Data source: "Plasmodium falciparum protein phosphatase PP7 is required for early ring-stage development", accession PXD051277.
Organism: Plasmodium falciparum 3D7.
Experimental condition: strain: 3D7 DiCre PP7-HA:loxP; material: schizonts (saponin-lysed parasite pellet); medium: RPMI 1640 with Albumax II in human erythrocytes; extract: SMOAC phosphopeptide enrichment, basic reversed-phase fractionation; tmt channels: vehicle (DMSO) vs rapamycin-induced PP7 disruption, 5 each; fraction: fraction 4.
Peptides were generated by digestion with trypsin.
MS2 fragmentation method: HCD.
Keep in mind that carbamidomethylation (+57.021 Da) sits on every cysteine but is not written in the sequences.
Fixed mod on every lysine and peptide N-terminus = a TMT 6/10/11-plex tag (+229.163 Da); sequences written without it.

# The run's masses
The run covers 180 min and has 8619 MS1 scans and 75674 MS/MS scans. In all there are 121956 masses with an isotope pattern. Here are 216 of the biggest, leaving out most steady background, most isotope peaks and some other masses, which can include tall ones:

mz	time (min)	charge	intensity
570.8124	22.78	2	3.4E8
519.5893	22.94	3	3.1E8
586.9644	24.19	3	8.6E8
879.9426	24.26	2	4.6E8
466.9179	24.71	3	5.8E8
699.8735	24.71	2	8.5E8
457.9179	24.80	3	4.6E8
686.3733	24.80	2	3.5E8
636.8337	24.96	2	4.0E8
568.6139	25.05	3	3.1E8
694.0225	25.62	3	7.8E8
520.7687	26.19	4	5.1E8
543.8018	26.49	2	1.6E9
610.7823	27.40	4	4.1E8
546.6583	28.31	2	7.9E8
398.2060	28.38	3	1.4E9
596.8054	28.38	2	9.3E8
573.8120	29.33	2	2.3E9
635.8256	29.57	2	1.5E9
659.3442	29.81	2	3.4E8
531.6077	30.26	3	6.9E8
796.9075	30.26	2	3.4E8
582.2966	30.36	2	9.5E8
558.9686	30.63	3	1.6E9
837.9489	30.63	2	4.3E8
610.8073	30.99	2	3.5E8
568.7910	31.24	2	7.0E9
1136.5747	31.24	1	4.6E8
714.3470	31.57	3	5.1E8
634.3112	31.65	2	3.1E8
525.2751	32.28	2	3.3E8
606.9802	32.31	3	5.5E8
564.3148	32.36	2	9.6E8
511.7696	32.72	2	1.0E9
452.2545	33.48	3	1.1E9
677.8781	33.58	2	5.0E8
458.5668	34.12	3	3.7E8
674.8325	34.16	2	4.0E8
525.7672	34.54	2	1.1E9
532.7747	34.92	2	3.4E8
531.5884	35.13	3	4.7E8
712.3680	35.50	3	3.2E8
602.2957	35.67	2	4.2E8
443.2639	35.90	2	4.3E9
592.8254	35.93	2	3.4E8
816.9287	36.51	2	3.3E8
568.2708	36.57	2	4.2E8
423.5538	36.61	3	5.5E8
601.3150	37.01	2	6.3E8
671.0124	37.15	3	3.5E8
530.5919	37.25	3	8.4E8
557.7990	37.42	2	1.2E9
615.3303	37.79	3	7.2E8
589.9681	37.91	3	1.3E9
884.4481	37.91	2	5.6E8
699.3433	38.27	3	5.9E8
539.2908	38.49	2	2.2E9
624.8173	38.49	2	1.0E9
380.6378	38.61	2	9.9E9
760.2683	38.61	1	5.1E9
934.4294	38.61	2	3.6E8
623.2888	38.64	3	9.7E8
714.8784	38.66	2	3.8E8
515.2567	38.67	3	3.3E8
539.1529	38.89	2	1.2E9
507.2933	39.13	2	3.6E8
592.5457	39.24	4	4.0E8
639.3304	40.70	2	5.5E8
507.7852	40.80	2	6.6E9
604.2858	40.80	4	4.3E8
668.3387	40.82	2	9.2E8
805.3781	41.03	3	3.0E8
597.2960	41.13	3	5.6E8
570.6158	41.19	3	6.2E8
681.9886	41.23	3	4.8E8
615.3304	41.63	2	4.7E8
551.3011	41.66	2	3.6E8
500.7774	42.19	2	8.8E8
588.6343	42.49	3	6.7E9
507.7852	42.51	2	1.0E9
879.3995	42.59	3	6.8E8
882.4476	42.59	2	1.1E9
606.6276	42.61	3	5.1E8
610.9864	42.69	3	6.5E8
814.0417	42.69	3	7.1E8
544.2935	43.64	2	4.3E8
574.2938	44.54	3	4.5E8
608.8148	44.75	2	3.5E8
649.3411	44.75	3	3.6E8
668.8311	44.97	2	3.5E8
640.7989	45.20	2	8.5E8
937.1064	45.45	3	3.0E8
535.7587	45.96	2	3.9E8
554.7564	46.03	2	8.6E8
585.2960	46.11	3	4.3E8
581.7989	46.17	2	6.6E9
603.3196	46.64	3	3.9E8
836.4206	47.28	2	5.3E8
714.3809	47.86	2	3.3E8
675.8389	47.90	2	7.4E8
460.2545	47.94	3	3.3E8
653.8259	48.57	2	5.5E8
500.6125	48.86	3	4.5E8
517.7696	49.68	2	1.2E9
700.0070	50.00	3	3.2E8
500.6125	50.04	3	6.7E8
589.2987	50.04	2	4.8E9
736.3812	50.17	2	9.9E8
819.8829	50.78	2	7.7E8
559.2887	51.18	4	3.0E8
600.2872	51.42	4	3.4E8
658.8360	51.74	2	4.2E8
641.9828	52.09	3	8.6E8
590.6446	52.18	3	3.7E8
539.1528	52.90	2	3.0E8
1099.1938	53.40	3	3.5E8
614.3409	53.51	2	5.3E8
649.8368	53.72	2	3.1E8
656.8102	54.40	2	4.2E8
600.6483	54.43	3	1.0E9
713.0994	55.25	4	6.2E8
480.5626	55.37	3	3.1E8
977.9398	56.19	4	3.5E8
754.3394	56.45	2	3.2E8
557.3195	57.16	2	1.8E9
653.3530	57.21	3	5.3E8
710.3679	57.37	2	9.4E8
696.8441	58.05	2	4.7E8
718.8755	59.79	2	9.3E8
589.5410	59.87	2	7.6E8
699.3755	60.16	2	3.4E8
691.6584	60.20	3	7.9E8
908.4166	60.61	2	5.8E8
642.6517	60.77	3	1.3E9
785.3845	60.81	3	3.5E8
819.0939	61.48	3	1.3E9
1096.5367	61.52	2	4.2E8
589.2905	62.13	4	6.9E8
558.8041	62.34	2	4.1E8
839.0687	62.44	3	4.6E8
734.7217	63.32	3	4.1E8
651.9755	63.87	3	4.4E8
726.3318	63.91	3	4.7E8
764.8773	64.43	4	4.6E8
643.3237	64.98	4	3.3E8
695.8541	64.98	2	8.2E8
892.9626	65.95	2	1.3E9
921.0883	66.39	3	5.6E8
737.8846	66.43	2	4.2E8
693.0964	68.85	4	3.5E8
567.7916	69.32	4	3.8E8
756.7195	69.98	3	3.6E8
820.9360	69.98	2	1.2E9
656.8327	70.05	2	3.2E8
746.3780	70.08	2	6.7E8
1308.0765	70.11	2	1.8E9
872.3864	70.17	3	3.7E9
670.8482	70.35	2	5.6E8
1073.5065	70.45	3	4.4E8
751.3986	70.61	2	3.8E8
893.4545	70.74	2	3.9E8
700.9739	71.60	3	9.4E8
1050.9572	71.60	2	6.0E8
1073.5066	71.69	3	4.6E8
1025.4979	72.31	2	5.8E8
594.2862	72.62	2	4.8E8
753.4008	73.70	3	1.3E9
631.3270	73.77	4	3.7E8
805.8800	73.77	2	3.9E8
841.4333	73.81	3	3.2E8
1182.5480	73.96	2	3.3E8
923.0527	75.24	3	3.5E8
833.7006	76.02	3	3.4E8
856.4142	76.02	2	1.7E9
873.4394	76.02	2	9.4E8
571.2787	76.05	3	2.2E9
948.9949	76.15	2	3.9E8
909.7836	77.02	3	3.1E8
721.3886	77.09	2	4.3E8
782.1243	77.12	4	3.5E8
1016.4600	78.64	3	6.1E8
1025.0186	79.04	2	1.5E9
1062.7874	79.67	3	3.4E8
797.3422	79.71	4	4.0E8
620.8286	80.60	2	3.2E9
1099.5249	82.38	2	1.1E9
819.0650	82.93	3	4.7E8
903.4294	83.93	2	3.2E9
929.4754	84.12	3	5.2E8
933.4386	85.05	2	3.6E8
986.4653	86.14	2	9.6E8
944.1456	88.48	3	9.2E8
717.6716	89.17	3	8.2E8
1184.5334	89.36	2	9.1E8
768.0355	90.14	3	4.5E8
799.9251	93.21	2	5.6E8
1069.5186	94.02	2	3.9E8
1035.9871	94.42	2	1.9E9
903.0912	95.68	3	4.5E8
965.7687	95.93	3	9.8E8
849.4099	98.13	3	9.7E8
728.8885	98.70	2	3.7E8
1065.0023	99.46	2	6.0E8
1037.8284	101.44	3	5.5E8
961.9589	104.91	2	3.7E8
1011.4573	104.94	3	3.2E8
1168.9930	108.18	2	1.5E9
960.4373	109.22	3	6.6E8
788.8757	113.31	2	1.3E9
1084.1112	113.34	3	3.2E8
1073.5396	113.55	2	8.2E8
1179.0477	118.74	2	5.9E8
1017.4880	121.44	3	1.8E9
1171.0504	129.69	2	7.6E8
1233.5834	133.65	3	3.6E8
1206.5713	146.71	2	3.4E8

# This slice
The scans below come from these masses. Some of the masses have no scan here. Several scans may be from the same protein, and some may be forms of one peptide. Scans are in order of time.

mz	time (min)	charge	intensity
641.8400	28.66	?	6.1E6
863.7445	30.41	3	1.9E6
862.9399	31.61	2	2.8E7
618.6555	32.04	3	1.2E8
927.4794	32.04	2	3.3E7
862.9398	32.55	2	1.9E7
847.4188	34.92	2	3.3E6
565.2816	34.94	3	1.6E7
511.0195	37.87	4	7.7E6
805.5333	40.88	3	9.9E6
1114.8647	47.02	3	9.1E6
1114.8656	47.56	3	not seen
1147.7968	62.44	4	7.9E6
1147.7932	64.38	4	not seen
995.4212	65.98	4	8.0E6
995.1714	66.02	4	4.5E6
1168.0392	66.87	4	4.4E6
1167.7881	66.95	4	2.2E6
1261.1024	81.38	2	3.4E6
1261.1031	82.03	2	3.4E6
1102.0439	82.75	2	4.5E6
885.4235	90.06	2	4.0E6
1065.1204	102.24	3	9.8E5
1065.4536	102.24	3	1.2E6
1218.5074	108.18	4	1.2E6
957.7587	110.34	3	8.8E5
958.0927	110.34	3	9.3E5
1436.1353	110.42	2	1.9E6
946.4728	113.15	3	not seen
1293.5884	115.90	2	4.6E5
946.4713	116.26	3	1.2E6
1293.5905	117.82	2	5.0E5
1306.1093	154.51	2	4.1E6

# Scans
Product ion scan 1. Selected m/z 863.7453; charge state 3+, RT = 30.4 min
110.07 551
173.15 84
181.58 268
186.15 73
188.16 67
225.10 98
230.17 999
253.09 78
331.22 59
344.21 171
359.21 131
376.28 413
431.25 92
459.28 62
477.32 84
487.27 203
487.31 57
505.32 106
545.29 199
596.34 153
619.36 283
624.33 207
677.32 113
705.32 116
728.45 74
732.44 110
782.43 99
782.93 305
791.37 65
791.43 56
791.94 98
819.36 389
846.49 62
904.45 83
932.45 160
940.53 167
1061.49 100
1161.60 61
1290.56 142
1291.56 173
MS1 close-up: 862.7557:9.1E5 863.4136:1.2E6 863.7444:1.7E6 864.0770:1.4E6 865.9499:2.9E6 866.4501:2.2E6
Best match: NSNCNIENDHSNNNINEK at M+1, 0.99
From: Uncharacterized protein (PF3D7_1237500, Q8I548)
Fragment matches: 110.07 is H immonium, 225.10 is internal HS, 230.17 is cleaved tag, 253.09 is internal DH, 344.21 is b1, 376.28 is y1, 431.25 is b2, 487.31 is y2-H2O, 505.32 is y2, 545.29 is b3, 619.36 is y3, 677.32 is a4, 705.32 is b4, 732.44 is y4, 791.37 is a5, 819.36 is b5, 846.49 is y5, 904.45 is a6, 932.45 is b6, 1061.49 is b7, 1161.60 is y8, 1290.56 is b9, 1291.56 is b9 isotope

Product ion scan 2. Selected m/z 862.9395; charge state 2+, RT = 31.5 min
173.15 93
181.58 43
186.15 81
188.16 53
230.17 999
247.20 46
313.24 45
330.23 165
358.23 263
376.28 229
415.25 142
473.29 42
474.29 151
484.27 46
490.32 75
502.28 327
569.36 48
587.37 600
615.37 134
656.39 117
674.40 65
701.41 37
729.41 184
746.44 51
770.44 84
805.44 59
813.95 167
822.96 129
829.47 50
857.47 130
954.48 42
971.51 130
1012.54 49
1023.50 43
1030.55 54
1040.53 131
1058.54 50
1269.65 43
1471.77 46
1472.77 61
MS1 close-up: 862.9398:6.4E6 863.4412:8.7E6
Best match: QGSINQNS(ph)PNK, 0.99
From: Uncharacterized protein (PF3D7_1237500, Q8I548)
Fragment matches: 230.17 is cleaved tag, 330.23 is a1, 358.23 is b1, 376.28 is y1, 415.25 is b2, 473.29 is y2-NH3, 474.29 is a3, 484.27 is b3-H2O, 490.32 is y2, 502.28 is b3, 569.36 is y3-H2O, 587.37 is y3, 615.37 is b4, 656.39 is y4-H3PO4, 701.41 is a5, 729.41 is b5, 770.44 is y5-H3PO4, 813.95 is parent-H3PO4 2+, 829.47 is a6, 857.47 is b6, 954.48 is b7-NH3, 971.51 is b7, 1012.54 is y7-H3PO4, 1040.53 is b8-H3PO4

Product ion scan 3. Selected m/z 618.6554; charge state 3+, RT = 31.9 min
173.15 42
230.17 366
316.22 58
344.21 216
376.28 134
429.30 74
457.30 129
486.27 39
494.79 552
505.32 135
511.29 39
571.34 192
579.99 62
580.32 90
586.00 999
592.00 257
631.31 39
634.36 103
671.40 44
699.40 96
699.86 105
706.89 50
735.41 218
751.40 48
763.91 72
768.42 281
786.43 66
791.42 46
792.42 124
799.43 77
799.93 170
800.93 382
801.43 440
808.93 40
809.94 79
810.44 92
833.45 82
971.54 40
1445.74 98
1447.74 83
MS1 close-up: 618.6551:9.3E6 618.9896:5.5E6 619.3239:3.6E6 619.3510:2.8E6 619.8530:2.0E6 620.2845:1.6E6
Best match: NLNQS(ph)PRTEEK, 0.99
From: Uncharacterized protein (PF3D7_1237500, Q8I548)
Fragment matches: 230.17 is cleaved tag, 316.22 is a1, 344.21 is b1, 376.28 is y1, 429.30 is a2, 457.30 is b2, 486.27 is y6-NH3 2+, 494.79 is y6 2+, 505.32 is y2, 511.29 is b7-H3PO4 2+, 571.34 is b3, 586.00 is parent-H3PO4 3+, 634.36 is y3, 671.40 is a4, 699.40 is b4, 706.89 is y10-H3PO4 2+, 735.41 is y4, 768.42 is b5-H3PO4, 971.54 is y6-NH3

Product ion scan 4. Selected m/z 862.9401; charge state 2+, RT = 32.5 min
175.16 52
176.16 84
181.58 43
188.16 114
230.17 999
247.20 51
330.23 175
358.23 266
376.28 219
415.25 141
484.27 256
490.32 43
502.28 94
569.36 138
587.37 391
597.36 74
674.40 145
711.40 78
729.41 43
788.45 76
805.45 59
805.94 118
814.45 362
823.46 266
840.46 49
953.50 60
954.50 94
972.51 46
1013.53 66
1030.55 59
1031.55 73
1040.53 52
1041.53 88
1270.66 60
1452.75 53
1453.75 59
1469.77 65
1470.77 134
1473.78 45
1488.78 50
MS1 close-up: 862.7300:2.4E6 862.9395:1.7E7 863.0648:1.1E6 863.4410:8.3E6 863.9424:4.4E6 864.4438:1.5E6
The same precursor as scan 2. A modification may sit on another residue here, which would move the fragments between the two sites. Recurring here: scan 2's b1, b2, y1, y2 and y3.
Best match: QGS(ph)INQNSPNK, 0.99
From: Uncharacterized protein (PF3D7_1237500, Q8I548)
Fragment matches: 230.17 is cleaved tag, 330.23 is a1, 358.23 is b1, 376.28 is y1, 415.25 is b2, 484.27 is b3-H3PO4, 490.32 is y2, 569.36 is y3-H2O, 587.37 is y3, 597.36 is b4-H3PO4, 674.40 is y4, 711.40 is b5-H3PO4, 788.45 is y5, 953.50 is b7-H3PO4, 1030.55 is y7, 1031.55 is y7 isotope, 1040.53 is b8-H3PO4

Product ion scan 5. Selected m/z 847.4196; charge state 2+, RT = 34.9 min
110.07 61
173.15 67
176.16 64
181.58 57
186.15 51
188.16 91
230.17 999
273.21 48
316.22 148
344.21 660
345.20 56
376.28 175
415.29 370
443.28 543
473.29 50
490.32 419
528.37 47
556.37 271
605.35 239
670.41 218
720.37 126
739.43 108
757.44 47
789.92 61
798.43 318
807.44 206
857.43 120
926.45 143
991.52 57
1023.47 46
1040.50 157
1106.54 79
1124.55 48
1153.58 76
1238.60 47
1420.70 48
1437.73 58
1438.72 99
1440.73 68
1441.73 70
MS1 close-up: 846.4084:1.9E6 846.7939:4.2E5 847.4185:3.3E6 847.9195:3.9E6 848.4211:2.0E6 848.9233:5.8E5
Best match: NVINS(ph)HDDNK, 0.99
From: Uncharacterized protein (PF3D7_1237500, Q8I548)
Fragment matches: 110.07 is H immonium, 230.17 is cleaved tag, 316.22 is a1, 344.21 is b1, 376.28 is y1, 415.29 is a2, 443.28 is b2, 473.29 is y2-NH3, 490.32 is y2, 528.37 is a3, 556.37 is b3, 605.35 is y3, 670.41 is b4, 720.37 is y4, 739.43 is b5-H3PO4, 798.43 is parent-H3PO4 2+, 857.43 is y5, 926.45 is y6-H3PO4, 991.52 is b7-H3PO4, 1040.50 is y7-H3PO4, 1106.54 is b8-H3PO4, 1153.58 is y8-H3PO4

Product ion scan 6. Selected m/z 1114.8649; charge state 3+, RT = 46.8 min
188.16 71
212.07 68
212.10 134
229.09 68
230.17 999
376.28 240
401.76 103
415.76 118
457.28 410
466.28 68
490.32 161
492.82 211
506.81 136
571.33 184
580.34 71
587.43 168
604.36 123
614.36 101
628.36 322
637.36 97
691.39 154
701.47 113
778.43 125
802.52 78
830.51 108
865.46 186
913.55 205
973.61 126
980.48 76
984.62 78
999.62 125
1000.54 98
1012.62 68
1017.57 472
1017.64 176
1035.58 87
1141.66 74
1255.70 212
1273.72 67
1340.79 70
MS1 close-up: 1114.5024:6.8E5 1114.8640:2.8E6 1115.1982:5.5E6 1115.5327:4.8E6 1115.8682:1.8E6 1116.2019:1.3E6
Best match: KNET(ph)VENIPNNNDNNNDSSSNNK, 0.99
From: Uncharacterized protein (PF3D7_1237500, Q8I548)
Fragment matches: 212.10 is internal PN, 229.09 is internal NN, 230.17 is cleaved tag, 376.28 is y1, 415.76 is b3 2+, 457.28 is b4-H3PO4 2+, 490.32 is y2, 506.81 is b5-H3PO4 2+, 571.33 is b6-H3PO4 2+, 587.43 is b1, 604.36 is y3, 628.36 is b7-H3PO4 2+, 691.39 is y4, 701.47 is b2, 778.43 is y5, 802.52 is a3, 830.51 is b3, 865.46 is y6, 913.55 is b4-H3PO4, 980.48 is y7, 1012.62 is b5-H3PO4, 1141.66 is b6-H3PO4, 1255.70 is b7-H3PO4

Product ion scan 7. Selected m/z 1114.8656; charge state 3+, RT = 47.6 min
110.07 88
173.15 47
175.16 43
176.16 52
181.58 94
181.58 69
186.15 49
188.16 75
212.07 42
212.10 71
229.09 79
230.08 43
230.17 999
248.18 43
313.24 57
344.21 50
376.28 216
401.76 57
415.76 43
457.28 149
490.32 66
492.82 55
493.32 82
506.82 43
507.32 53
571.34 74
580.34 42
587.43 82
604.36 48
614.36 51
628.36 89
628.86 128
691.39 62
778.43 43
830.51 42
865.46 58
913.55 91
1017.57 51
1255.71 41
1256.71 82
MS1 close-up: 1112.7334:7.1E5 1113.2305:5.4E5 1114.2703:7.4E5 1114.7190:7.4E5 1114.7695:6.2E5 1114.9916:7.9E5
The same precursor as scan 6. Shared peaks include that scan's b3, b3 2+, y1, y2, y3, y4, y5 and y6.
Best match: KNET(ph)VENIPNNNDNNNDSSSNNK, 0.99
From: Uncharacterized protein (PF3D7_1237500, Q8I548)
Fragment matches: 230.17 is cleaved tag, 376.28 is y1, 415.76 is b3 2+, 457.28 is b4-H3PO4 2+, 490.32 is y2, 506.82 is b5-H3PO4 2+, 507.32 is b5-H3PO4 2+ isotope, 571.34 is b6-H3PO4 2+, 587.43 is b1, 604.36 is y3, 628.36 is b7-H3PO4 2+, 628.86 is b7-H3PO4 2+ isotope, 691.39 is y4, 778.43 is y5, 830.51 is b3, 865.46 is y6, 913.55 is b4-H3PO4, 1255.71 is b7-H3PO4

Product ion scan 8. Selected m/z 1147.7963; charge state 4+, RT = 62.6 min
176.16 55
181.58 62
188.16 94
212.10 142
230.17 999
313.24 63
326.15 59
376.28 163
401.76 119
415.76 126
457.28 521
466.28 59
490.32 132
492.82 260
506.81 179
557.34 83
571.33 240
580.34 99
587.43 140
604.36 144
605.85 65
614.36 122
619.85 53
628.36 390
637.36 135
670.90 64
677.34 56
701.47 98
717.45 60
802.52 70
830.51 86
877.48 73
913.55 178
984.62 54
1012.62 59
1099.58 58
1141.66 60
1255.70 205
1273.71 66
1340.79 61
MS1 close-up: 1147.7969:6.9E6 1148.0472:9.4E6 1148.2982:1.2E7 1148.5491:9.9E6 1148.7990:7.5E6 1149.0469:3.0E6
Against scan 7, this peptide measures about 1245.58 Da heavier. The peaks in common include that scan's b1, b3, b3 2+, y1, y2 and y3.
Best match: KNET(ph)VENIPNNNDNNNDSSSNNKEEECLNNK, 0.85
From: Uncharacterized protein (PF3D7_1237500, Q8I548)
Fragment matches: 212.10 is internal PN, 230.17 is cleaved tag, 326.15 is internal PNN, 376.28 is y1, 415.76 is b3 2+, 457.28 is b4-H3PO4 2+, 490.32 is y2, 506.81 is b5-H3PO4 2+, 571.33 is b6-H3PO4 2+, 587.43 is b1, 604.36 is y3, 628.36 is b7-H3PO4 2+, 677.34 is b7 2+, 701.47 is b2, 717.45 is y4, 802.52 is a3, 830.51 is b3, 877.48 is y5, 913.55 is b4-H3PO4, 1012.62 is b5-H3PO4, 1141.66 is b6-H3PO4, 1255.70 is b7-H3PO4

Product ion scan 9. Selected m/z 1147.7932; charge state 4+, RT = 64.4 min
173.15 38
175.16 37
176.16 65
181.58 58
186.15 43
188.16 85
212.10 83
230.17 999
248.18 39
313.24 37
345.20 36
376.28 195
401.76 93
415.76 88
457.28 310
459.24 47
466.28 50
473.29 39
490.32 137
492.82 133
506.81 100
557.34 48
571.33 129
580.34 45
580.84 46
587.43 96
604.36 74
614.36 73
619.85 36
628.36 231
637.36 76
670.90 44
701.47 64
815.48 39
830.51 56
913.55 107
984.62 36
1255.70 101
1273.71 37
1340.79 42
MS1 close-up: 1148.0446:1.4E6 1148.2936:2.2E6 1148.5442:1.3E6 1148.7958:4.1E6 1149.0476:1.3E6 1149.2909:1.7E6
The same precursor as scan 8, but 2 min later. Shared peaks include scan 8's b1, b2, b3, b3 2+, y1, y2 and y3.
Best match: KNET(ph)VENIPNNNDNNNDSSSNNKEEECLNNK, 0.70; else KNETVENIPNNNDNNNDS(ph)SSNNKEEECLNNK, 0.05; else KNETVENIPNNNDNNNDSSS(ph)NNKEEECLNNK, 0.05; else KNETVENIPNNNDNNNDSS(ph)SNNKEEECLNNK, 0.05
The doubt is over which residue is modified.
From: Uncharacterized protein (PF3D7_1237500, Q8I548)
Fragment matches for the leading candidate: 212.10 is internal PN, 230.17 is cleaved tag, 376.28 is y1, 415.76 is b3 2+, 457.28 is b4-H3PO4 2+, 473.29 is y2-NH3, 490.32 is y2, 506.81 is b5-H3PO4 2+, 571.33 is b6-H3PO4 2+, 587.43 is b1, 604.36 is y3, 628.36 is b7-H3PO4 2+, 701.47 is b2, 830.51 is b3, 913.55 is b4-H3PO4, 1255.70 is b7-H3PO4

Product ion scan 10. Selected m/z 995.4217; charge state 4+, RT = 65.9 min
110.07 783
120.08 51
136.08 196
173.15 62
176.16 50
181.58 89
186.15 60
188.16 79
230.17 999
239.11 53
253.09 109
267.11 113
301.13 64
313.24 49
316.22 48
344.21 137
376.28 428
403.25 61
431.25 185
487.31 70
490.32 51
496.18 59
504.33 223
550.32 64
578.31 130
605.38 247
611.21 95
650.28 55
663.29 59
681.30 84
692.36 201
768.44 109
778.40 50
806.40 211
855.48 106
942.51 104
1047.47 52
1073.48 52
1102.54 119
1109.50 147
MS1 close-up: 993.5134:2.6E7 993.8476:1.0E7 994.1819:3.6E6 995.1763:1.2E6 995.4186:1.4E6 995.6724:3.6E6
Best match: NSFNNTSDHDM(ox)NSLS(ph)YHENDDICSSYTQK at M+1, 0.45; else NSFNNTSDHDM(ox)NS(ph)LSYHENDDICSSYTQK at M+1, 0.40; else NSFNNTSDHDM(ox)NSLSY(ph)HENDDICSSYTQK at M+1, 0.10
The doubt is over which residue is modified.
From: Uncharacterized protein (PF3D7_1237500, Q8I548)
Fragment matches for the leading candidate: 110.07 is H immonium, 120.08 is F immonium, 136.08 is Y immonium, 230.17 is cleaved tag, 239.11 is internal HE-CO, 253.09 is internal DH, 267.11 is internal HE, 301.13 is internal YH, 316.22 is a1, 344.21 is b1, 376.28 is y1, 403.25 is a2, 431.25 is b2, 487.31 is y2-NH3, 496.18 is internal HEND, 504.33 is y2, 550.32 is a3, 578.31 is b3, 605.38 is y3, 681.30 is b10 2+, 692.36 is b4, 768.44 is y4, 778.40 is a5, 806.40 is b5, 855.48 is y5, 942.51 is y6, 1102.54 is y7, 1109.50 is b8

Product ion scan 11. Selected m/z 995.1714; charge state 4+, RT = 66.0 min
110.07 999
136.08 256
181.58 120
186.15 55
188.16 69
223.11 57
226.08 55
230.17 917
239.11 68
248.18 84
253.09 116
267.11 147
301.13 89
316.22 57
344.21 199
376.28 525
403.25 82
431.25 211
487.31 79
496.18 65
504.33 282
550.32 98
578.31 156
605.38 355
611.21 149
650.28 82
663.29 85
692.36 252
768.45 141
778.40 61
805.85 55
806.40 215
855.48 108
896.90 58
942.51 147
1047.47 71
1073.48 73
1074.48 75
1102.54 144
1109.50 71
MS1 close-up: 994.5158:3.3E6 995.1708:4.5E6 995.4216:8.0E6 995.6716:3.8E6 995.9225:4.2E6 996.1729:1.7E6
Best match: NSFNNTSDHDM(ox)NSLS(ph)YHENDDICSSYTQK, 0.40; else NSFNNTSDHDM(ox)NS(ph)LSYHENDDICSSYTQK, 0.40; else NSFNNTSDHDM(ox)NSLSY(ph)HENDDICSSYTQK, 0.05
The doubt is over which residue is modified.
From: Uncharacterized protein (PF3D7_1237500, Q8I548)
Fragment matches for the leading candidate: 110.07 is H immonium, 136.08 is Y immonium, 230.17 is cleaved tag, 239.11 is internal HE-CO, 253.09 is internal DH, 267.11 is internal HE, 301.13 is internal YH, 316.22 is a1, 344.21 is b1, 376.28 is y1, 403.25 is a2, 431.25 is b2, 487.31 is y2-NH3, 496.18 is internal HEND, 504.33 is y2, 550.32 is a3, 578.31 is b3, 605.38 is y3, 692.36 is b4, 768.45 is y4, 778.40 is a5, 806.40 is b5, 855.48 is y5, 942.51 is y6, 1102.54 is y7, 1109.50 is b8

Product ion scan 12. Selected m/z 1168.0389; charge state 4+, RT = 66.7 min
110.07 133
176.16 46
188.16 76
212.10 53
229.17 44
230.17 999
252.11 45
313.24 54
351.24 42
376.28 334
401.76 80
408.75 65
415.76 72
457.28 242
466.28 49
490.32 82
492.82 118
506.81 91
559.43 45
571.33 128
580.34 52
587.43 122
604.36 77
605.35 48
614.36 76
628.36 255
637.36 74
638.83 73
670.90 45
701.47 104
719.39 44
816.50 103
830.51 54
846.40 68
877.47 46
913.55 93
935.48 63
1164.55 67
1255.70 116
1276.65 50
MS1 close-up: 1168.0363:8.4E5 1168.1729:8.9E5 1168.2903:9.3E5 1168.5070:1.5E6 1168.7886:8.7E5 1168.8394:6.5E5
Best match: KNET(ph)VENIPNNNDNNNDS(ph)SSNNKEEECLNNK at M+1, 0.30; else KNET(ph)VENIPNNNDNNNDSSS(ph)NNKEEECLNNK at M+1, 0.30; else KNET(ph)VENIPNNNDNNNDSS(ph)SNNKEEECLNNK at M+1, 0.30
The doubt is over which residue is modified.
From: Uncharacterized protein (PF3D7_1237500, Q8I548)
Fragment matches for the leading candidate: 212.10 is internal PN, 230.17 is cleaved tag, 351.24 is b2 2+, 376.28 is y1, 415.76 is b3 2+, 457.28 is b4-H3PO4 2+, 490.32 is y2, 506.81 is b5-H3PO4 2+, 559.43 is a1, 571.33 is b6-H3PO4 2+, 587.43 is b1, 604.36 is y3, 628.36 is b7-H3PO4 2+, 701.47 is b2, 830.51 is b3, 877.47 is y5, 913.55 is b4-H3PO4, 1255.70 is b7-H3PO4

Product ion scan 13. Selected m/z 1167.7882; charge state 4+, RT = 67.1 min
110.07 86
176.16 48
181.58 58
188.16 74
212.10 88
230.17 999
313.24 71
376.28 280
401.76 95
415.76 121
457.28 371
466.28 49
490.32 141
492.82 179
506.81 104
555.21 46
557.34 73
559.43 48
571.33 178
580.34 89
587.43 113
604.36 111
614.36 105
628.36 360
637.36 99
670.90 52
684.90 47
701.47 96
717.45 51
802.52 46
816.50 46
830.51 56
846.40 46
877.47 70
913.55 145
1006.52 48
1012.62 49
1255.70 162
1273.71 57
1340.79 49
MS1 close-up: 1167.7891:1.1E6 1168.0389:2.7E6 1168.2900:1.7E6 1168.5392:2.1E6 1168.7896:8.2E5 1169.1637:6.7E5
Best match: KNET(ph)VENIPNNNDNNNDS(ph)SSNNKEEECLNNK, 0.30; else KNET(ph)VENIPNNNDNNNDSSS(ph)NNKEEECLNNK, 0.30; else KNET(ph)VENIPNNNDNNNDSS(ph)SNNKEEECLNNK, 0.30
The doubt is over which residue is modified.
From: Uncharacterized protein (PF3D7_1237500, Q8I548)
Fragment matches for the leading candidate: 212.10 is internal PN, 230.17 is cleaved tag, 376.28 is y1, 415.76 is b3 2+, 457.28 is b4-H3PO4 2+, 490.32 is y2, 506.81 is b5-H3PO4 2+, 555.21 is internal PNNND, 559.43 is a1, 571.33 is b6-H3PO4 2+, 587.43 is b1, 604.36 is y3, 628.36 is b7-H3PO4 2+, 684.90 is b8-H3PO4 2+, 701.47 is b2, 717.45 is y4, 802.52 is a3, 830.51 is b3, 877.47 is y5, 913.55 is b4-H3PO4, 1006.52 is y6, 1012.62 is b5-H3PO4, 1255.70 is b7-H3PO4

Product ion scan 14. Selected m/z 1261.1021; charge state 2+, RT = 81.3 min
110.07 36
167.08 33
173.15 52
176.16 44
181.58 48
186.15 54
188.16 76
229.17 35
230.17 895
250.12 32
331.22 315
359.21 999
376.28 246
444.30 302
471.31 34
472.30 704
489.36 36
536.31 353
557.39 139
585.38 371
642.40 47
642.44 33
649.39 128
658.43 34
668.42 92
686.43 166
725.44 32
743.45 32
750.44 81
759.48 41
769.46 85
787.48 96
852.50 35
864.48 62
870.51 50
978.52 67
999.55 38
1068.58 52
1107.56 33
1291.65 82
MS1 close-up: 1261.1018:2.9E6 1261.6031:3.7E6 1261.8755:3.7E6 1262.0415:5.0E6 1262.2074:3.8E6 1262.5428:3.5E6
Best match: EIITTM(ox)ES(ph)PSENNTICK, 0.98
From: Uncharacterized protein (PF3D7_1237500, Q8I548)
Fragment matches: 230.17 is cleaved tag, 331.22 is a1, 359.21 is b1, 376.28 is y1, 444.30 is a2, 472.30 is b2, 536.31 is y2, 557.39 is a3, 585.38 is b3, 649.39 is y3, 658.43 is a4, 668.42 is b4-H2O, 686.43 is b4, 750.44 is y4, 759.48 is a5, 769.46 is b5-H2O, 787.48 is b5, 864.48 is y5, 870.51 is b6-CH4SO, 978.52 is y6, 999.55 is b7-CH4SO, 1107.56 is y7, 1291.65 is y9

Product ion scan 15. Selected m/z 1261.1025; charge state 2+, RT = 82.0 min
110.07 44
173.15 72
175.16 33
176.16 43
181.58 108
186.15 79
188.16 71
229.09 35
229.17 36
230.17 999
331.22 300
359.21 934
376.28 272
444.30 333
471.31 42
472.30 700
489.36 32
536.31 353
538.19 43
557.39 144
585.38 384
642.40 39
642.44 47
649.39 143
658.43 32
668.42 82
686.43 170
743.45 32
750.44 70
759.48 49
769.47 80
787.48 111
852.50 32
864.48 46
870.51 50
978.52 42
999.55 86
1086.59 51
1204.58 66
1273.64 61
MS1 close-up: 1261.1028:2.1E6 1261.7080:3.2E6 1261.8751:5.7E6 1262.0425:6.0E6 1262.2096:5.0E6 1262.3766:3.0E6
Same precursor as scan 14. Shared peaks include scan 14's b4, b5, y1, y2, y3, y4, y5 and y6.
Best match: EIITTM(ox)ES(ph)PSENNTICK, 0.85; else EIITTM(ox)ESPS(ph)ENNTICK, 0.15
The doubt is over which residue is modified.
From: Uncharacterized protein (PF3D7_1237500, Q8I548)
Fragment matches for the leading candidate: 229.09 is internal NN, 230.17 is cleaved tag, 331.22 is a1, 359.21 is b1, 376.28 is y1, 444.30 is a2, 472.30 is b2, 536.31 is y2, 557.39 is a3, 585.38 is b3, 649.39 is y3, 658.43 is a4, 668.42 is b4-H2O, 686.43 is b4, 750.44 is y4, 759.48 is a5, 769.47 is b5-H2O, 787.48 is b5, 864.48 is y5, 870.51 is b6-CH4SO, 978.52 is y6, 999.55 is b7-CH4SO, 1273.64 is y9-H2O

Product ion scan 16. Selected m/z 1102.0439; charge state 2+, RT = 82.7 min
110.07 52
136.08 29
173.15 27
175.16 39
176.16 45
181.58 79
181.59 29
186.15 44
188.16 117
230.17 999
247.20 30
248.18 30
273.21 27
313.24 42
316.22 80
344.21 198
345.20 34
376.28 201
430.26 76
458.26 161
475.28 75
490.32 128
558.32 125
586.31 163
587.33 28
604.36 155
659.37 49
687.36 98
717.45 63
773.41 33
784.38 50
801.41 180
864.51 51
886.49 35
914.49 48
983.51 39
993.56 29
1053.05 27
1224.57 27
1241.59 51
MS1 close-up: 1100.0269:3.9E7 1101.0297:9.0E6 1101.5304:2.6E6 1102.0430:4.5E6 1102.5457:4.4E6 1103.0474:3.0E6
Best match: NNQTNIS(ph)EEFINNK, 0.99
From: Uncharacterized protein (PF3D7_1237500, Q8I548)
Fragment matches: 230.17 is cleaved tag, 316.22 is a1, 344.21 is b1, 376.28 is y1, 430.26 is a2, 458.26 is b2, 490.32 is y2, 558.32 is a3, 586.31 is b3, 587.33 is y3-NH3, 604.36 is y3, 659.37 is a4, 687.36 is b4, 717.45 is y4, 773.41 is a5, 784.38 is b5-NH3, 801.41 is b5, 864.51 is y5, 886.49 is a6, 914.49 is b6, 983.51 is b7-H3PO4, 993.56 is y6, 1053.05 is parent-H3PO4 2+, 1241.59 is b9-H3PO4

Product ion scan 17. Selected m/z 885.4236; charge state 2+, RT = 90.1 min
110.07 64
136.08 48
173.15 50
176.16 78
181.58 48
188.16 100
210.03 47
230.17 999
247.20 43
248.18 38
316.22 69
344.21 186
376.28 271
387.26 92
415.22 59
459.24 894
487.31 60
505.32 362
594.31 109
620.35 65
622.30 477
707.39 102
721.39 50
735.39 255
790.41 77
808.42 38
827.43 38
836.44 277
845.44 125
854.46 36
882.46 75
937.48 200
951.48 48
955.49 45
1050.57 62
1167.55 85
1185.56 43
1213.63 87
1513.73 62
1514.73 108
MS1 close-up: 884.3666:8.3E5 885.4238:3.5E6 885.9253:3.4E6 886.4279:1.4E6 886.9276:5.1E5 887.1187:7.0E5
Best match: NDYIFS(ph)TDEK, 0.98
From: Uncharacterized protein (PF3D7_1237500, Q8I548)
Fragment matches: 136.08 is Y immonium, 230.17 is cleaved tag, 316.22 is a1, 344.21 is b1, 376.28 is y1, 459.24 is b2, 487.31 is y2-H2O, 505.32 is y2, 594.31 is a3, 620.35 is y3, 622.30 is b3, 707.39 is a4, 721.39 is y4, 735.39 is b4, 790.41 is y5-H3PO4, 836.44 is parent-H3PO4 2+, 854.46 is a5, 882.46 is b5, 937.48 is y6-H3PO4, 951.48 is b6-H3PO4, 1050.57 is y7-H3PO4, 1167.55 is b8-H3PO4, 1213.63 is y8-H3PO4

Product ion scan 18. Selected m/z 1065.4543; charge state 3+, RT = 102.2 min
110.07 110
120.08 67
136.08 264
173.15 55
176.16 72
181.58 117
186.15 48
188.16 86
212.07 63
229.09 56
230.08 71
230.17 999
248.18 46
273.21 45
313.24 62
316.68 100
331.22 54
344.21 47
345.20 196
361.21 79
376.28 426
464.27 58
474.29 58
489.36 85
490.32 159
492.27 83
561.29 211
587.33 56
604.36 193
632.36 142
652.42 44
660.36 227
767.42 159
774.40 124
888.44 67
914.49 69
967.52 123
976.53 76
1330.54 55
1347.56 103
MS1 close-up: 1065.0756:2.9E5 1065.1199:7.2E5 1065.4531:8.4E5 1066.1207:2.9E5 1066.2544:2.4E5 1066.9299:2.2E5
Best match: DFS(ph)VNNNDDDVYNNNDDFYNNK at M+1, 0.95
From: Uncharacterized protein (PF3D7_1237500, Q8I548)
Fragment matches: 120.08 is F immonium, 136.08 is Y immonium, 229.09 is internal NN, 230.08 is internal ND, 230.17 is cleaved tag, 345.20 is b1, 376.28 is y1, 464.27 is a2, 490.32 is y2, 492.27 is b2, 561.29 is b3-H3PO4, 587.33 is y3-NH3, 604.36 is y3, 660.36 is b4-H3PO4, 767.42 is y4, 774.40 is b5-H3PO4, 888.44 is b6-H3PO4, 914.49 is y5, 1347.56 is b10-H3PO4

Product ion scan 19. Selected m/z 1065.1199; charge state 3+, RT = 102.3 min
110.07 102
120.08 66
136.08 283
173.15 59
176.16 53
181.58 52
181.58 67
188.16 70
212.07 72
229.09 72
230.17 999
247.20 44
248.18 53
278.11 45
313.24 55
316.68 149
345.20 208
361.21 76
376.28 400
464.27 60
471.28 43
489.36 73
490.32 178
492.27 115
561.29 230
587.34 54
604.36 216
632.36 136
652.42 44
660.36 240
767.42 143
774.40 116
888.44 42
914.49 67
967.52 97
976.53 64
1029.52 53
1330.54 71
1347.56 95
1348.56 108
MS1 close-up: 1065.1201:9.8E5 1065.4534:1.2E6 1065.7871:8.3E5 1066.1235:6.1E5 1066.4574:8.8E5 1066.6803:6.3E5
Best match: DFS(ph)VNNNDDDVYNNNDDFYNNK, 0.99
From: Uncharacterized protein (PF3D7_1237500, Q8I548)
Fragment matches: 120.08 is F immonium, 136.08 is Y immonium, 229.09 is internal NN, 230.17 is cleaved tag, 278.11 is internal YN, 345.20 is b1, 376.28 is y1, 464.27 is a2, 490.32 is y2, 492.27 is b2, 561.29 is b3-H3PO4, 587.34 is y3-NH3, 604.36 is y3, 660.36 is b4-H3PO4, 767.42 is y4, 774.40 is b5-H3PO4, 888.44 is b6-H3PO4, 914.49 is y5, 1029.52 is y6, 1347.56 is b10-H3PO4, 1348.56 is b10-H3PO4 isotope

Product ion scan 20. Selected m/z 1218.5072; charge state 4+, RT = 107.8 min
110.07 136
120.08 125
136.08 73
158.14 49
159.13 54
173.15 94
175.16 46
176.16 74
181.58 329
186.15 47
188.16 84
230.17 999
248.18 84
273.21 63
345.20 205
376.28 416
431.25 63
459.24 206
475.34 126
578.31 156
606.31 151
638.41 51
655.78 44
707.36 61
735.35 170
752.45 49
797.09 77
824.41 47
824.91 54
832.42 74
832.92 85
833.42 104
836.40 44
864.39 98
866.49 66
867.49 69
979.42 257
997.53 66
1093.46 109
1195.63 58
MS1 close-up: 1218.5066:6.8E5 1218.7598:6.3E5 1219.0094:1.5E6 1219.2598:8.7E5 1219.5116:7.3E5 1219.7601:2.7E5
Best match: DNFEEDNFS(ph)QDNELS(ph)DIS(ph)S(ph)KDNRCVHMNNYVK, 0.80
From: Uncharacterized protein (PF3D7_1237500, Q8I548), if the peptide is right
Fragment matches: 110.07 is H immonium, 120.08 is F immonium, 136.08 is Y immonium, 230.17 is cleaved tag, 345.20 is b1, 376.28 is y1, 431.25 is a2, 459.24 is b2, 475.34 is y2, 578.31 is a3, 606.31 is b3, 638.41 is y3, 707.36 is a4, 735.35 is b4, 752.45 is y4, 832.42 is y11 2+, 832.92 is y11 2+ isotope, 833.42 is y11 2+ 2nd isotope, 836.40 is a5, 864.39 is b5, 866.49 is y5, 867.49 is y5 isotope, 979.42 is b6, 997.53 is y6, 1093.46 is b7

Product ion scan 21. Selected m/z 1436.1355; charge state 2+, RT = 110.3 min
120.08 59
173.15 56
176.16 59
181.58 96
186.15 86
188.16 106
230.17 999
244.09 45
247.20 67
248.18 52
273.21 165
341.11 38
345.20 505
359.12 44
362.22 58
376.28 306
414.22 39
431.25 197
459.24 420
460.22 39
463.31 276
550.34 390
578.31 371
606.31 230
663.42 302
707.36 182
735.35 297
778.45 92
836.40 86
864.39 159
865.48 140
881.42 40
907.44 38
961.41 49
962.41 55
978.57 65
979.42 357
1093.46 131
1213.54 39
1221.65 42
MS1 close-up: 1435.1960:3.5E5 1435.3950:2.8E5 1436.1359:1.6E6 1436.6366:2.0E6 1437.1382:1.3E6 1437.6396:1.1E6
Best match: DNFEEDNFS(ph)QDNELSDISSK, 0.99
From: Uncharacterized protein (PF3D7_1237500, Q8I548)
Fragment matches: 120.08 is F immonium, 230.17 is cleaved tag, 244.09 is internal QD, 341.11 is internal EDN-H2O, 345.20 is b1, 359.12 is internal EDN, 376.28 is y1, 431.25 is a2, 459.24 is b2, 463.31 is y2, 550.34 is y3, 578.31 is a3, 606.31 is b3, 663.42 is y4, 707.36 is a4, 735.35 is b4, 778.45 is y5, 836.40 is a5, 864.39 is b5, 865.48 is y6, 961.41 is b6-H2O, 978.57 is y7, 979.42 is b6, 1093.46 is b7, 1221.65 is y9

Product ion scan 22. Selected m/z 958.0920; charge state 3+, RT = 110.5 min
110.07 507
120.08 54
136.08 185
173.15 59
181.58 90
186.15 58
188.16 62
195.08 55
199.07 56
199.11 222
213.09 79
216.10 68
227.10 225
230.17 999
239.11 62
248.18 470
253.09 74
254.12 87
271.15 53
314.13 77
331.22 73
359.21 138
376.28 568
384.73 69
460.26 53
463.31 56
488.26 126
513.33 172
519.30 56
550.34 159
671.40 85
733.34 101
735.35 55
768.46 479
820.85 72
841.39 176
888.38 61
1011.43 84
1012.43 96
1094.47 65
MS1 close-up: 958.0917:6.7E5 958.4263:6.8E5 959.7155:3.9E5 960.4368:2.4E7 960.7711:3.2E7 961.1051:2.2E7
Best match: DNFEEDNFSQDNELS(ph)DISSK at M+1, 0.45; else DNFEEDNFS(ph)QDNELSDISSK at M+1, 0.15
The doubt is over which residue is modified.
From: Uncharacterized protein (PF3D7_1237500, Q8I548), if the peptide is right
Fragment matches for the leading candidate: 120.08 is F immonium, 230.17 is cleaved tag, 376.28 is y1, 463.31 is y2, 550.34 is y3, 735.35 is b4

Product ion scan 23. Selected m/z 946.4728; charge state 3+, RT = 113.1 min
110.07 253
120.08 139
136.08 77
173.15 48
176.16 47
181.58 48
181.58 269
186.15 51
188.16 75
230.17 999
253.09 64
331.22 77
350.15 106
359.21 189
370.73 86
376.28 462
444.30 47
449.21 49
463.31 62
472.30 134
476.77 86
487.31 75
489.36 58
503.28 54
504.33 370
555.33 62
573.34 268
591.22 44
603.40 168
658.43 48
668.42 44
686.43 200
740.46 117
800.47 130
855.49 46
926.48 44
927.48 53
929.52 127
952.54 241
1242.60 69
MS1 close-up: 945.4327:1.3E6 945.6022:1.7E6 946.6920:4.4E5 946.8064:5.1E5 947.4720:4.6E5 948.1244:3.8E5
Best match: EITINEES(ph)DFN(deam)GIIPDHVQK, 0.85
From: Uncharacterized protein (PF3D7_1237500, Q8I548)
Fragment matches: 110.07 is H immonium, 120.08 is F immonium, 230.17 is cleaved tag, 253.09 is internal DH, 331.22 is a1, 350.15 is internal PDH, 359.21 is b1, 370.73 is y4 2+, 376.28 is y1, 444.30 is a2, 449.21 is internal PDHV, 472.30 is b2, 476.77 is y6 2+, 487.31 is y2-NH3, 504.33 is y2, 555.33 is b3-H2O, 573.34 is b3, 603.40 is y3, 658.43 is a4, 668.42 is b4-H2O, 686.43 is b4, 740.46 is y4, 800.47 is b5, 855.49 is y5, 929.52 is b6, 952.54 is y6, 1242.60 is b9-H3PO4

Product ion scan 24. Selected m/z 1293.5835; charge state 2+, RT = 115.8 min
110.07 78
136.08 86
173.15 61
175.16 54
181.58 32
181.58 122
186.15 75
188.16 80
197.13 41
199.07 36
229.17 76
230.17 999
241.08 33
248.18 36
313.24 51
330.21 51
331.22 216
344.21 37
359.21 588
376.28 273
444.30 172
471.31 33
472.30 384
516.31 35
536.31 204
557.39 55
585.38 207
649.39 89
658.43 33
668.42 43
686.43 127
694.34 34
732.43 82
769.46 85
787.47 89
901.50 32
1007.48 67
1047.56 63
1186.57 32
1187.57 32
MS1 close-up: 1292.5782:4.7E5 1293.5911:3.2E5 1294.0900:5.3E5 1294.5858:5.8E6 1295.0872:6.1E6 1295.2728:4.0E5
Best match: EIITTMES(ph)PSENNT(ph)ICK at M+1, 0.75; else EIITTMESPS(ph)ENNT(ph)ICK at M+1, 0.10; else EIITTMESPS(ph)ENN(deam)T(ph)ICK, 0.05
From: Uncharacterized protein (PF3D7_1237500, Q8I548)
Fragment matches for the leading candidate: 230.17 is cleaved tag, 331.22 is a1, 359.21 is b1, 376.28 is y1, 444.30 is a2, 472.30 is b2, 536.31 is y2, 557.39 is a3, 585.38 is b3, 649.39 is y3, 658.43 is a4, 668.42 is b4-H2O, 686.43 is b4, 732.43 is y4-H3PO4, 769.46 is b5-H2O, 787.47 is b5, 1047.56 is b7

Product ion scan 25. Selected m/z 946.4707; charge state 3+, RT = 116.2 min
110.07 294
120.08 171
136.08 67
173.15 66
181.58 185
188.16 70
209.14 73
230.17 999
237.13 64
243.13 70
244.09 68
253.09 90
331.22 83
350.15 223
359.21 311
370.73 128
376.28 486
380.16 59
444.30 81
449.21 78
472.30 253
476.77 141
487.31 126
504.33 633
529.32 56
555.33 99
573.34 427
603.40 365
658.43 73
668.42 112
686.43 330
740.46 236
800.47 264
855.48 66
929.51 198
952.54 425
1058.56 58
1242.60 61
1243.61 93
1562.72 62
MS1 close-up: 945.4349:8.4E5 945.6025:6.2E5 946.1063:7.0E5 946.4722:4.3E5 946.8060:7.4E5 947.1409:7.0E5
The same precursor as scan 23, but 3 min later. The peaks in common include scan 23's y1, y2, y3, y4, y4 2+, y5, y6 and y6 2+.
Best match: EITINEES(ph)DFN(deam)GIIPDHVQK, 0.90
From: Uncharacterized protein (PF3D7_1237500, Q8I548)
Fragment matches: 110.07 is H immonium, 120.08 is F immonium, 209.14 is internal HV-CO, 230.17 is cleaved tag, 237.13 is internal HV, 244.09 is internal NE, 253.09 is internal DH, 331.22 is a1, 350.15 is internal PDH, 359.21 is b1, 370.73 is y4 2+, 376.28 is y1, 444.30 is a2, 449.21 is internal PDHV, 472.30 is b2, 476.77 is y6 2+, 487.31 is y2-NH3, 504.33 is y2, 555.33 is b3-H2O, 573.34 is b3, 603.40 is y3, 658.43 is a4, 668.42 is b4-H2O, 686.43 is b4, 740.46 is y4, 800.47 is b5, 855.48 is y5, 929.51 is b6, 952.54 is y6, 1058.56 is b7, 1242.60 is b9-H3PO4, 1243.61 is b9-H3PO4 isotope

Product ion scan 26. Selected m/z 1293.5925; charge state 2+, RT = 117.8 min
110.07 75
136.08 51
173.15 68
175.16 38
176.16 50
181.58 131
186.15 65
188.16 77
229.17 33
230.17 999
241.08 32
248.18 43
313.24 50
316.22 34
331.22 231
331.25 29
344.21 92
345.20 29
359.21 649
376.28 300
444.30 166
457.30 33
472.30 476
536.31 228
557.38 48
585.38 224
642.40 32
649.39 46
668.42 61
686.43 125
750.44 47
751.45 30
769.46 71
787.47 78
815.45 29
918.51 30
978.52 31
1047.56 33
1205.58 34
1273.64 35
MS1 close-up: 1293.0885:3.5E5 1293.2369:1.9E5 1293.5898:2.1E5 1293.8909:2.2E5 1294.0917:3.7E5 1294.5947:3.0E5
Best match: EIITTMES(ph)PS(ph)ENNTICK at M+1, 0.99
From: Uncharacterized protein (PF3D7_1237500, Q8I548)
Fragment matches: 230.17 is cleaved tag, 331.22 is a1, 359.21 is b1, 376.28 is y1, 444.30 is a2, 472.30 is b2, 536.31 is y2, 557.38 is a3, 585.38 is b3, 649.39 is y3, 668.42 is b4-H2O, 686.43 is b4, 750.44 is y4, 769.46 is b5-H2O, 787.47 is b5, 918.51 is b6, 978.52 is y6, 1047.56 is b7, 1273.64 is y9-H3PO4

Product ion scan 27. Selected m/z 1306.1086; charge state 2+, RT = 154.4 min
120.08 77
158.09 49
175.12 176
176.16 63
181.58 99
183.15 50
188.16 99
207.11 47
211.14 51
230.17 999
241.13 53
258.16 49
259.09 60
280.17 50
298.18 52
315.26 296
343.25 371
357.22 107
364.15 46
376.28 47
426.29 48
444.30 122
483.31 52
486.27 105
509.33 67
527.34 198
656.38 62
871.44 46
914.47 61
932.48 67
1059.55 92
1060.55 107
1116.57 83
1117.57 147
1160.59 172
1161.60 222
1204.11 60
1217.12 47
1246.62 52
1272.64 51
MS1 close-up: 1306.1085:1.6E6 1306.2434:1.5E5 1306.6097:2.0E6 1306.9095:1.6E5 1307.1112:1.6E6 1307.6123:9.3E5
Best match: LTTEEELFDT(ph)PLSFEEVM(ox)R, 0.30; else LTT(ph)EEELFDTPLSFEEVM(ox)R, 0.25; else LTTEEELFDTPLS(ph)FEEVM(ox)R, 0.05
The doubt is over which residue is modified.
From: Uncharacterized protein (PF3D7_1237500, Q8I548), if the peptide is right
Fragment matches for the leading candidate: 120.08 is F immonium, 158.09 is y1-NH3, 175.12 is y1, 230.17 is cleaved tag, 258.16 is y2-CH4SO, 280.17 is internal PLS-H2O, 298.18 is internal PLS, 315.26 is a1, 343.25 is b1, 357.22 is y3-CH4SO, 364.15 is internal SFE, 426.29 is b2-H2O, 444.30 is b2, 486.27 is y4-CH4SO, 527.34 is b3-H2O, 656.38 is b4-H2O, 914.47 is b6-H2O, 932.48 is b6, 1059.55 is y9-CH4SO, 1060.55 is y9-CH4SO isotope

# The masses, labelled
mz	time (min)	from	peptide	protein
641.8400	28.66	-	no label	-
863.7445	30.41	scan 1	NSNCNIENDHSNNNINEK at M+1	Uncharacterized protein (Q8I548)
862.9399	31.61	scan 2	QGSINQNS(ph)PNK	Uncharacterized protein (Q8I548)
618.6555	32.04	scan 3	NLNQS(ph)PRTEEK	Uncharacterized protein (Q8I548)
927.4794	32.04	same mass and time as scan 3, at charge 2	NLNQS(ph)PRTEEK	Uncharacterized protein (Q8I548)
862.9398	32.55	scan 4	QGS(ph)INQNSPNK	Uncharacterized protein (Q8I548)
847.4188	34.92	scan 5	NVINS(ph)HDDNK	Uncharacterized protein (Q8I548)
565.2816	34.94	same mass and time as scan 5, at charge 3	NVINS(ph)HDDNK	Uncharacterized protein (Q8I548)
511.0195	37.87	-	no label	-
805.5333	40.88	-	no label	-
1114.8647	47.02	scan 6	KNET(ph)VENIPNNNDNNNDSSSNNK	Uncharacterized protein (Q8I548)
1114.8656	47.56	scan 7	KNET(ph)VENIPNNNDNNNDSSSNNK	Uncharacterized protein (Q8I548)
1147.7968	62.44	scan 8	KNET(ph)VENIPNNNDNNNDSSSNNKEEECLNNK	Uncharacterized protein (Q8I548)
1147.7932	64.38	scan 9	KNET(ph)VENIPNNNDNNNDSSSNNKEEECLNNK (site uncertain)	Uncharacterized protein (Q8I548)
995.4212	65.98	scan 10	NSFNNTSDHDM(ox)NSLS(ph)YHENDDICSSYTQK at M+1 (site uncertain)	Uncharacterized protein (Q8I548)
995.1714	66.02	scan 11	NSFNNTSDHDM(ox)NSLS(ph)YHENDDICSSYTQK (site uncertain)	Uncharacterized protein (Q8I548)
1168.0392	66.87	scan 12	KNET(ph)VENIPNNNDNNNDS(ph)SSNNKEEECLNNK at M+1 (site uncertain)	Uncharacterized protein (Q8I548)
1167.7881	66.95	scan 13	KNET(ph)VENIPNNNDNNNDS(ph)SSNNKEEECLNNK (site uncertain)	Uncharacterized protein (Q8I548)
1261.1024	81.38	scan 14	EIITTM(ox)ES(ph)PSENNTICK	Uncharacterized protein (Q8I548)
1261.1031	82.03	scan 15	EIITTM(ox)ES(ph)PSENNTICK (site uncertain)	Uncharacterized protein (Q8I548)
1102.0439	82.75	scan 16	NNQTNIS(ph)EEFINNK	Uncharacterized protein (Q8I548)
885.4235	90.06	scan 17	NDYIFS(ph)TDEK	Uncharacterized protein (Q8I548)
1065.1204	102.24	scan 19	DFS(ph)VNNNDDDVYNNNDDFYNNK	Uncharacterized protein (Q8I548)
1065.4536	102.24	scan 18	DFS(ph)VNNNDDDVYNNNDDFYNNK at M+1	Uncharacterized protein (Q8I548)
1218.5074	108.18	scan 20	DNFEEDNFS(ph)QDNELS(ph)DIS(ph)S(ph)KDNRCVHMNNYVK (uncertain)	Uncharacterized protein (Q8I548), if the peptide is right
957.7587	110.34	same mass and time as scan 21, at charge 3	DNFEEDNFS(ph)QDNELSDISSK	Uncharacterized protein (Q8I548)
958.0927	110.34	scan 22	DNFEEDNFSQDNELS(ph)DISSK at M+1 (only a guess)	Uncharacterized protein (Q8I548), if the peptide is right
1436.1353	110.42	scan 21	DNFEEDNFS(ph)QDNELSDISSK	Uncharacterized protein (Q8I548)
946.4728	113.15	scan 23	EITINEES(ph)DFN(deam)GIIPDHVQK	Uncharacterized protein (Q8I548)
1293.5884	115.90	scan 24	EIITTMES(ph)PSENNT(ph)ICK at M+1 (modification uncertain)	Uncharacterized protein (Q8I548)
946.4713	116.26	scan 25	EITINEES(ph)DFN(deam)GIIPDHVQK	Uncharacterized protein (Q8I548)
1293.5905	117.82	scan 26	EIITTMES(ph)PS(ph)ENNTICK at M+1	Uncharacterized protein (Q8I548)
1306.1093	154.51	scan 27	LTTEEELFDT(ph)PLSFEEVM(ox)R (only a guess)	Uncharacterized protein (Q8I548), if the peptide is right

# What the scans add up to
- Scans 1, 2, 3, 4, 5, 6, 7, 8, 9, 10, 11, 12, 13, 14, 15, 16, 17, 18, 19, 21, 23, 24, 25 and 26: 13 peptides of Uncharacterized protein (PF3D7_1237500, Q8I548). These scans cover residues 146-170, 373-382, 774-790, 939-969, 1193-1210, 1291-1310, 1320-1330, 1465-1474, 1531-1552, 1557-1585 and 1594-1613 of its 1681 residues. Scans 20, 22 and 27 may belong here too.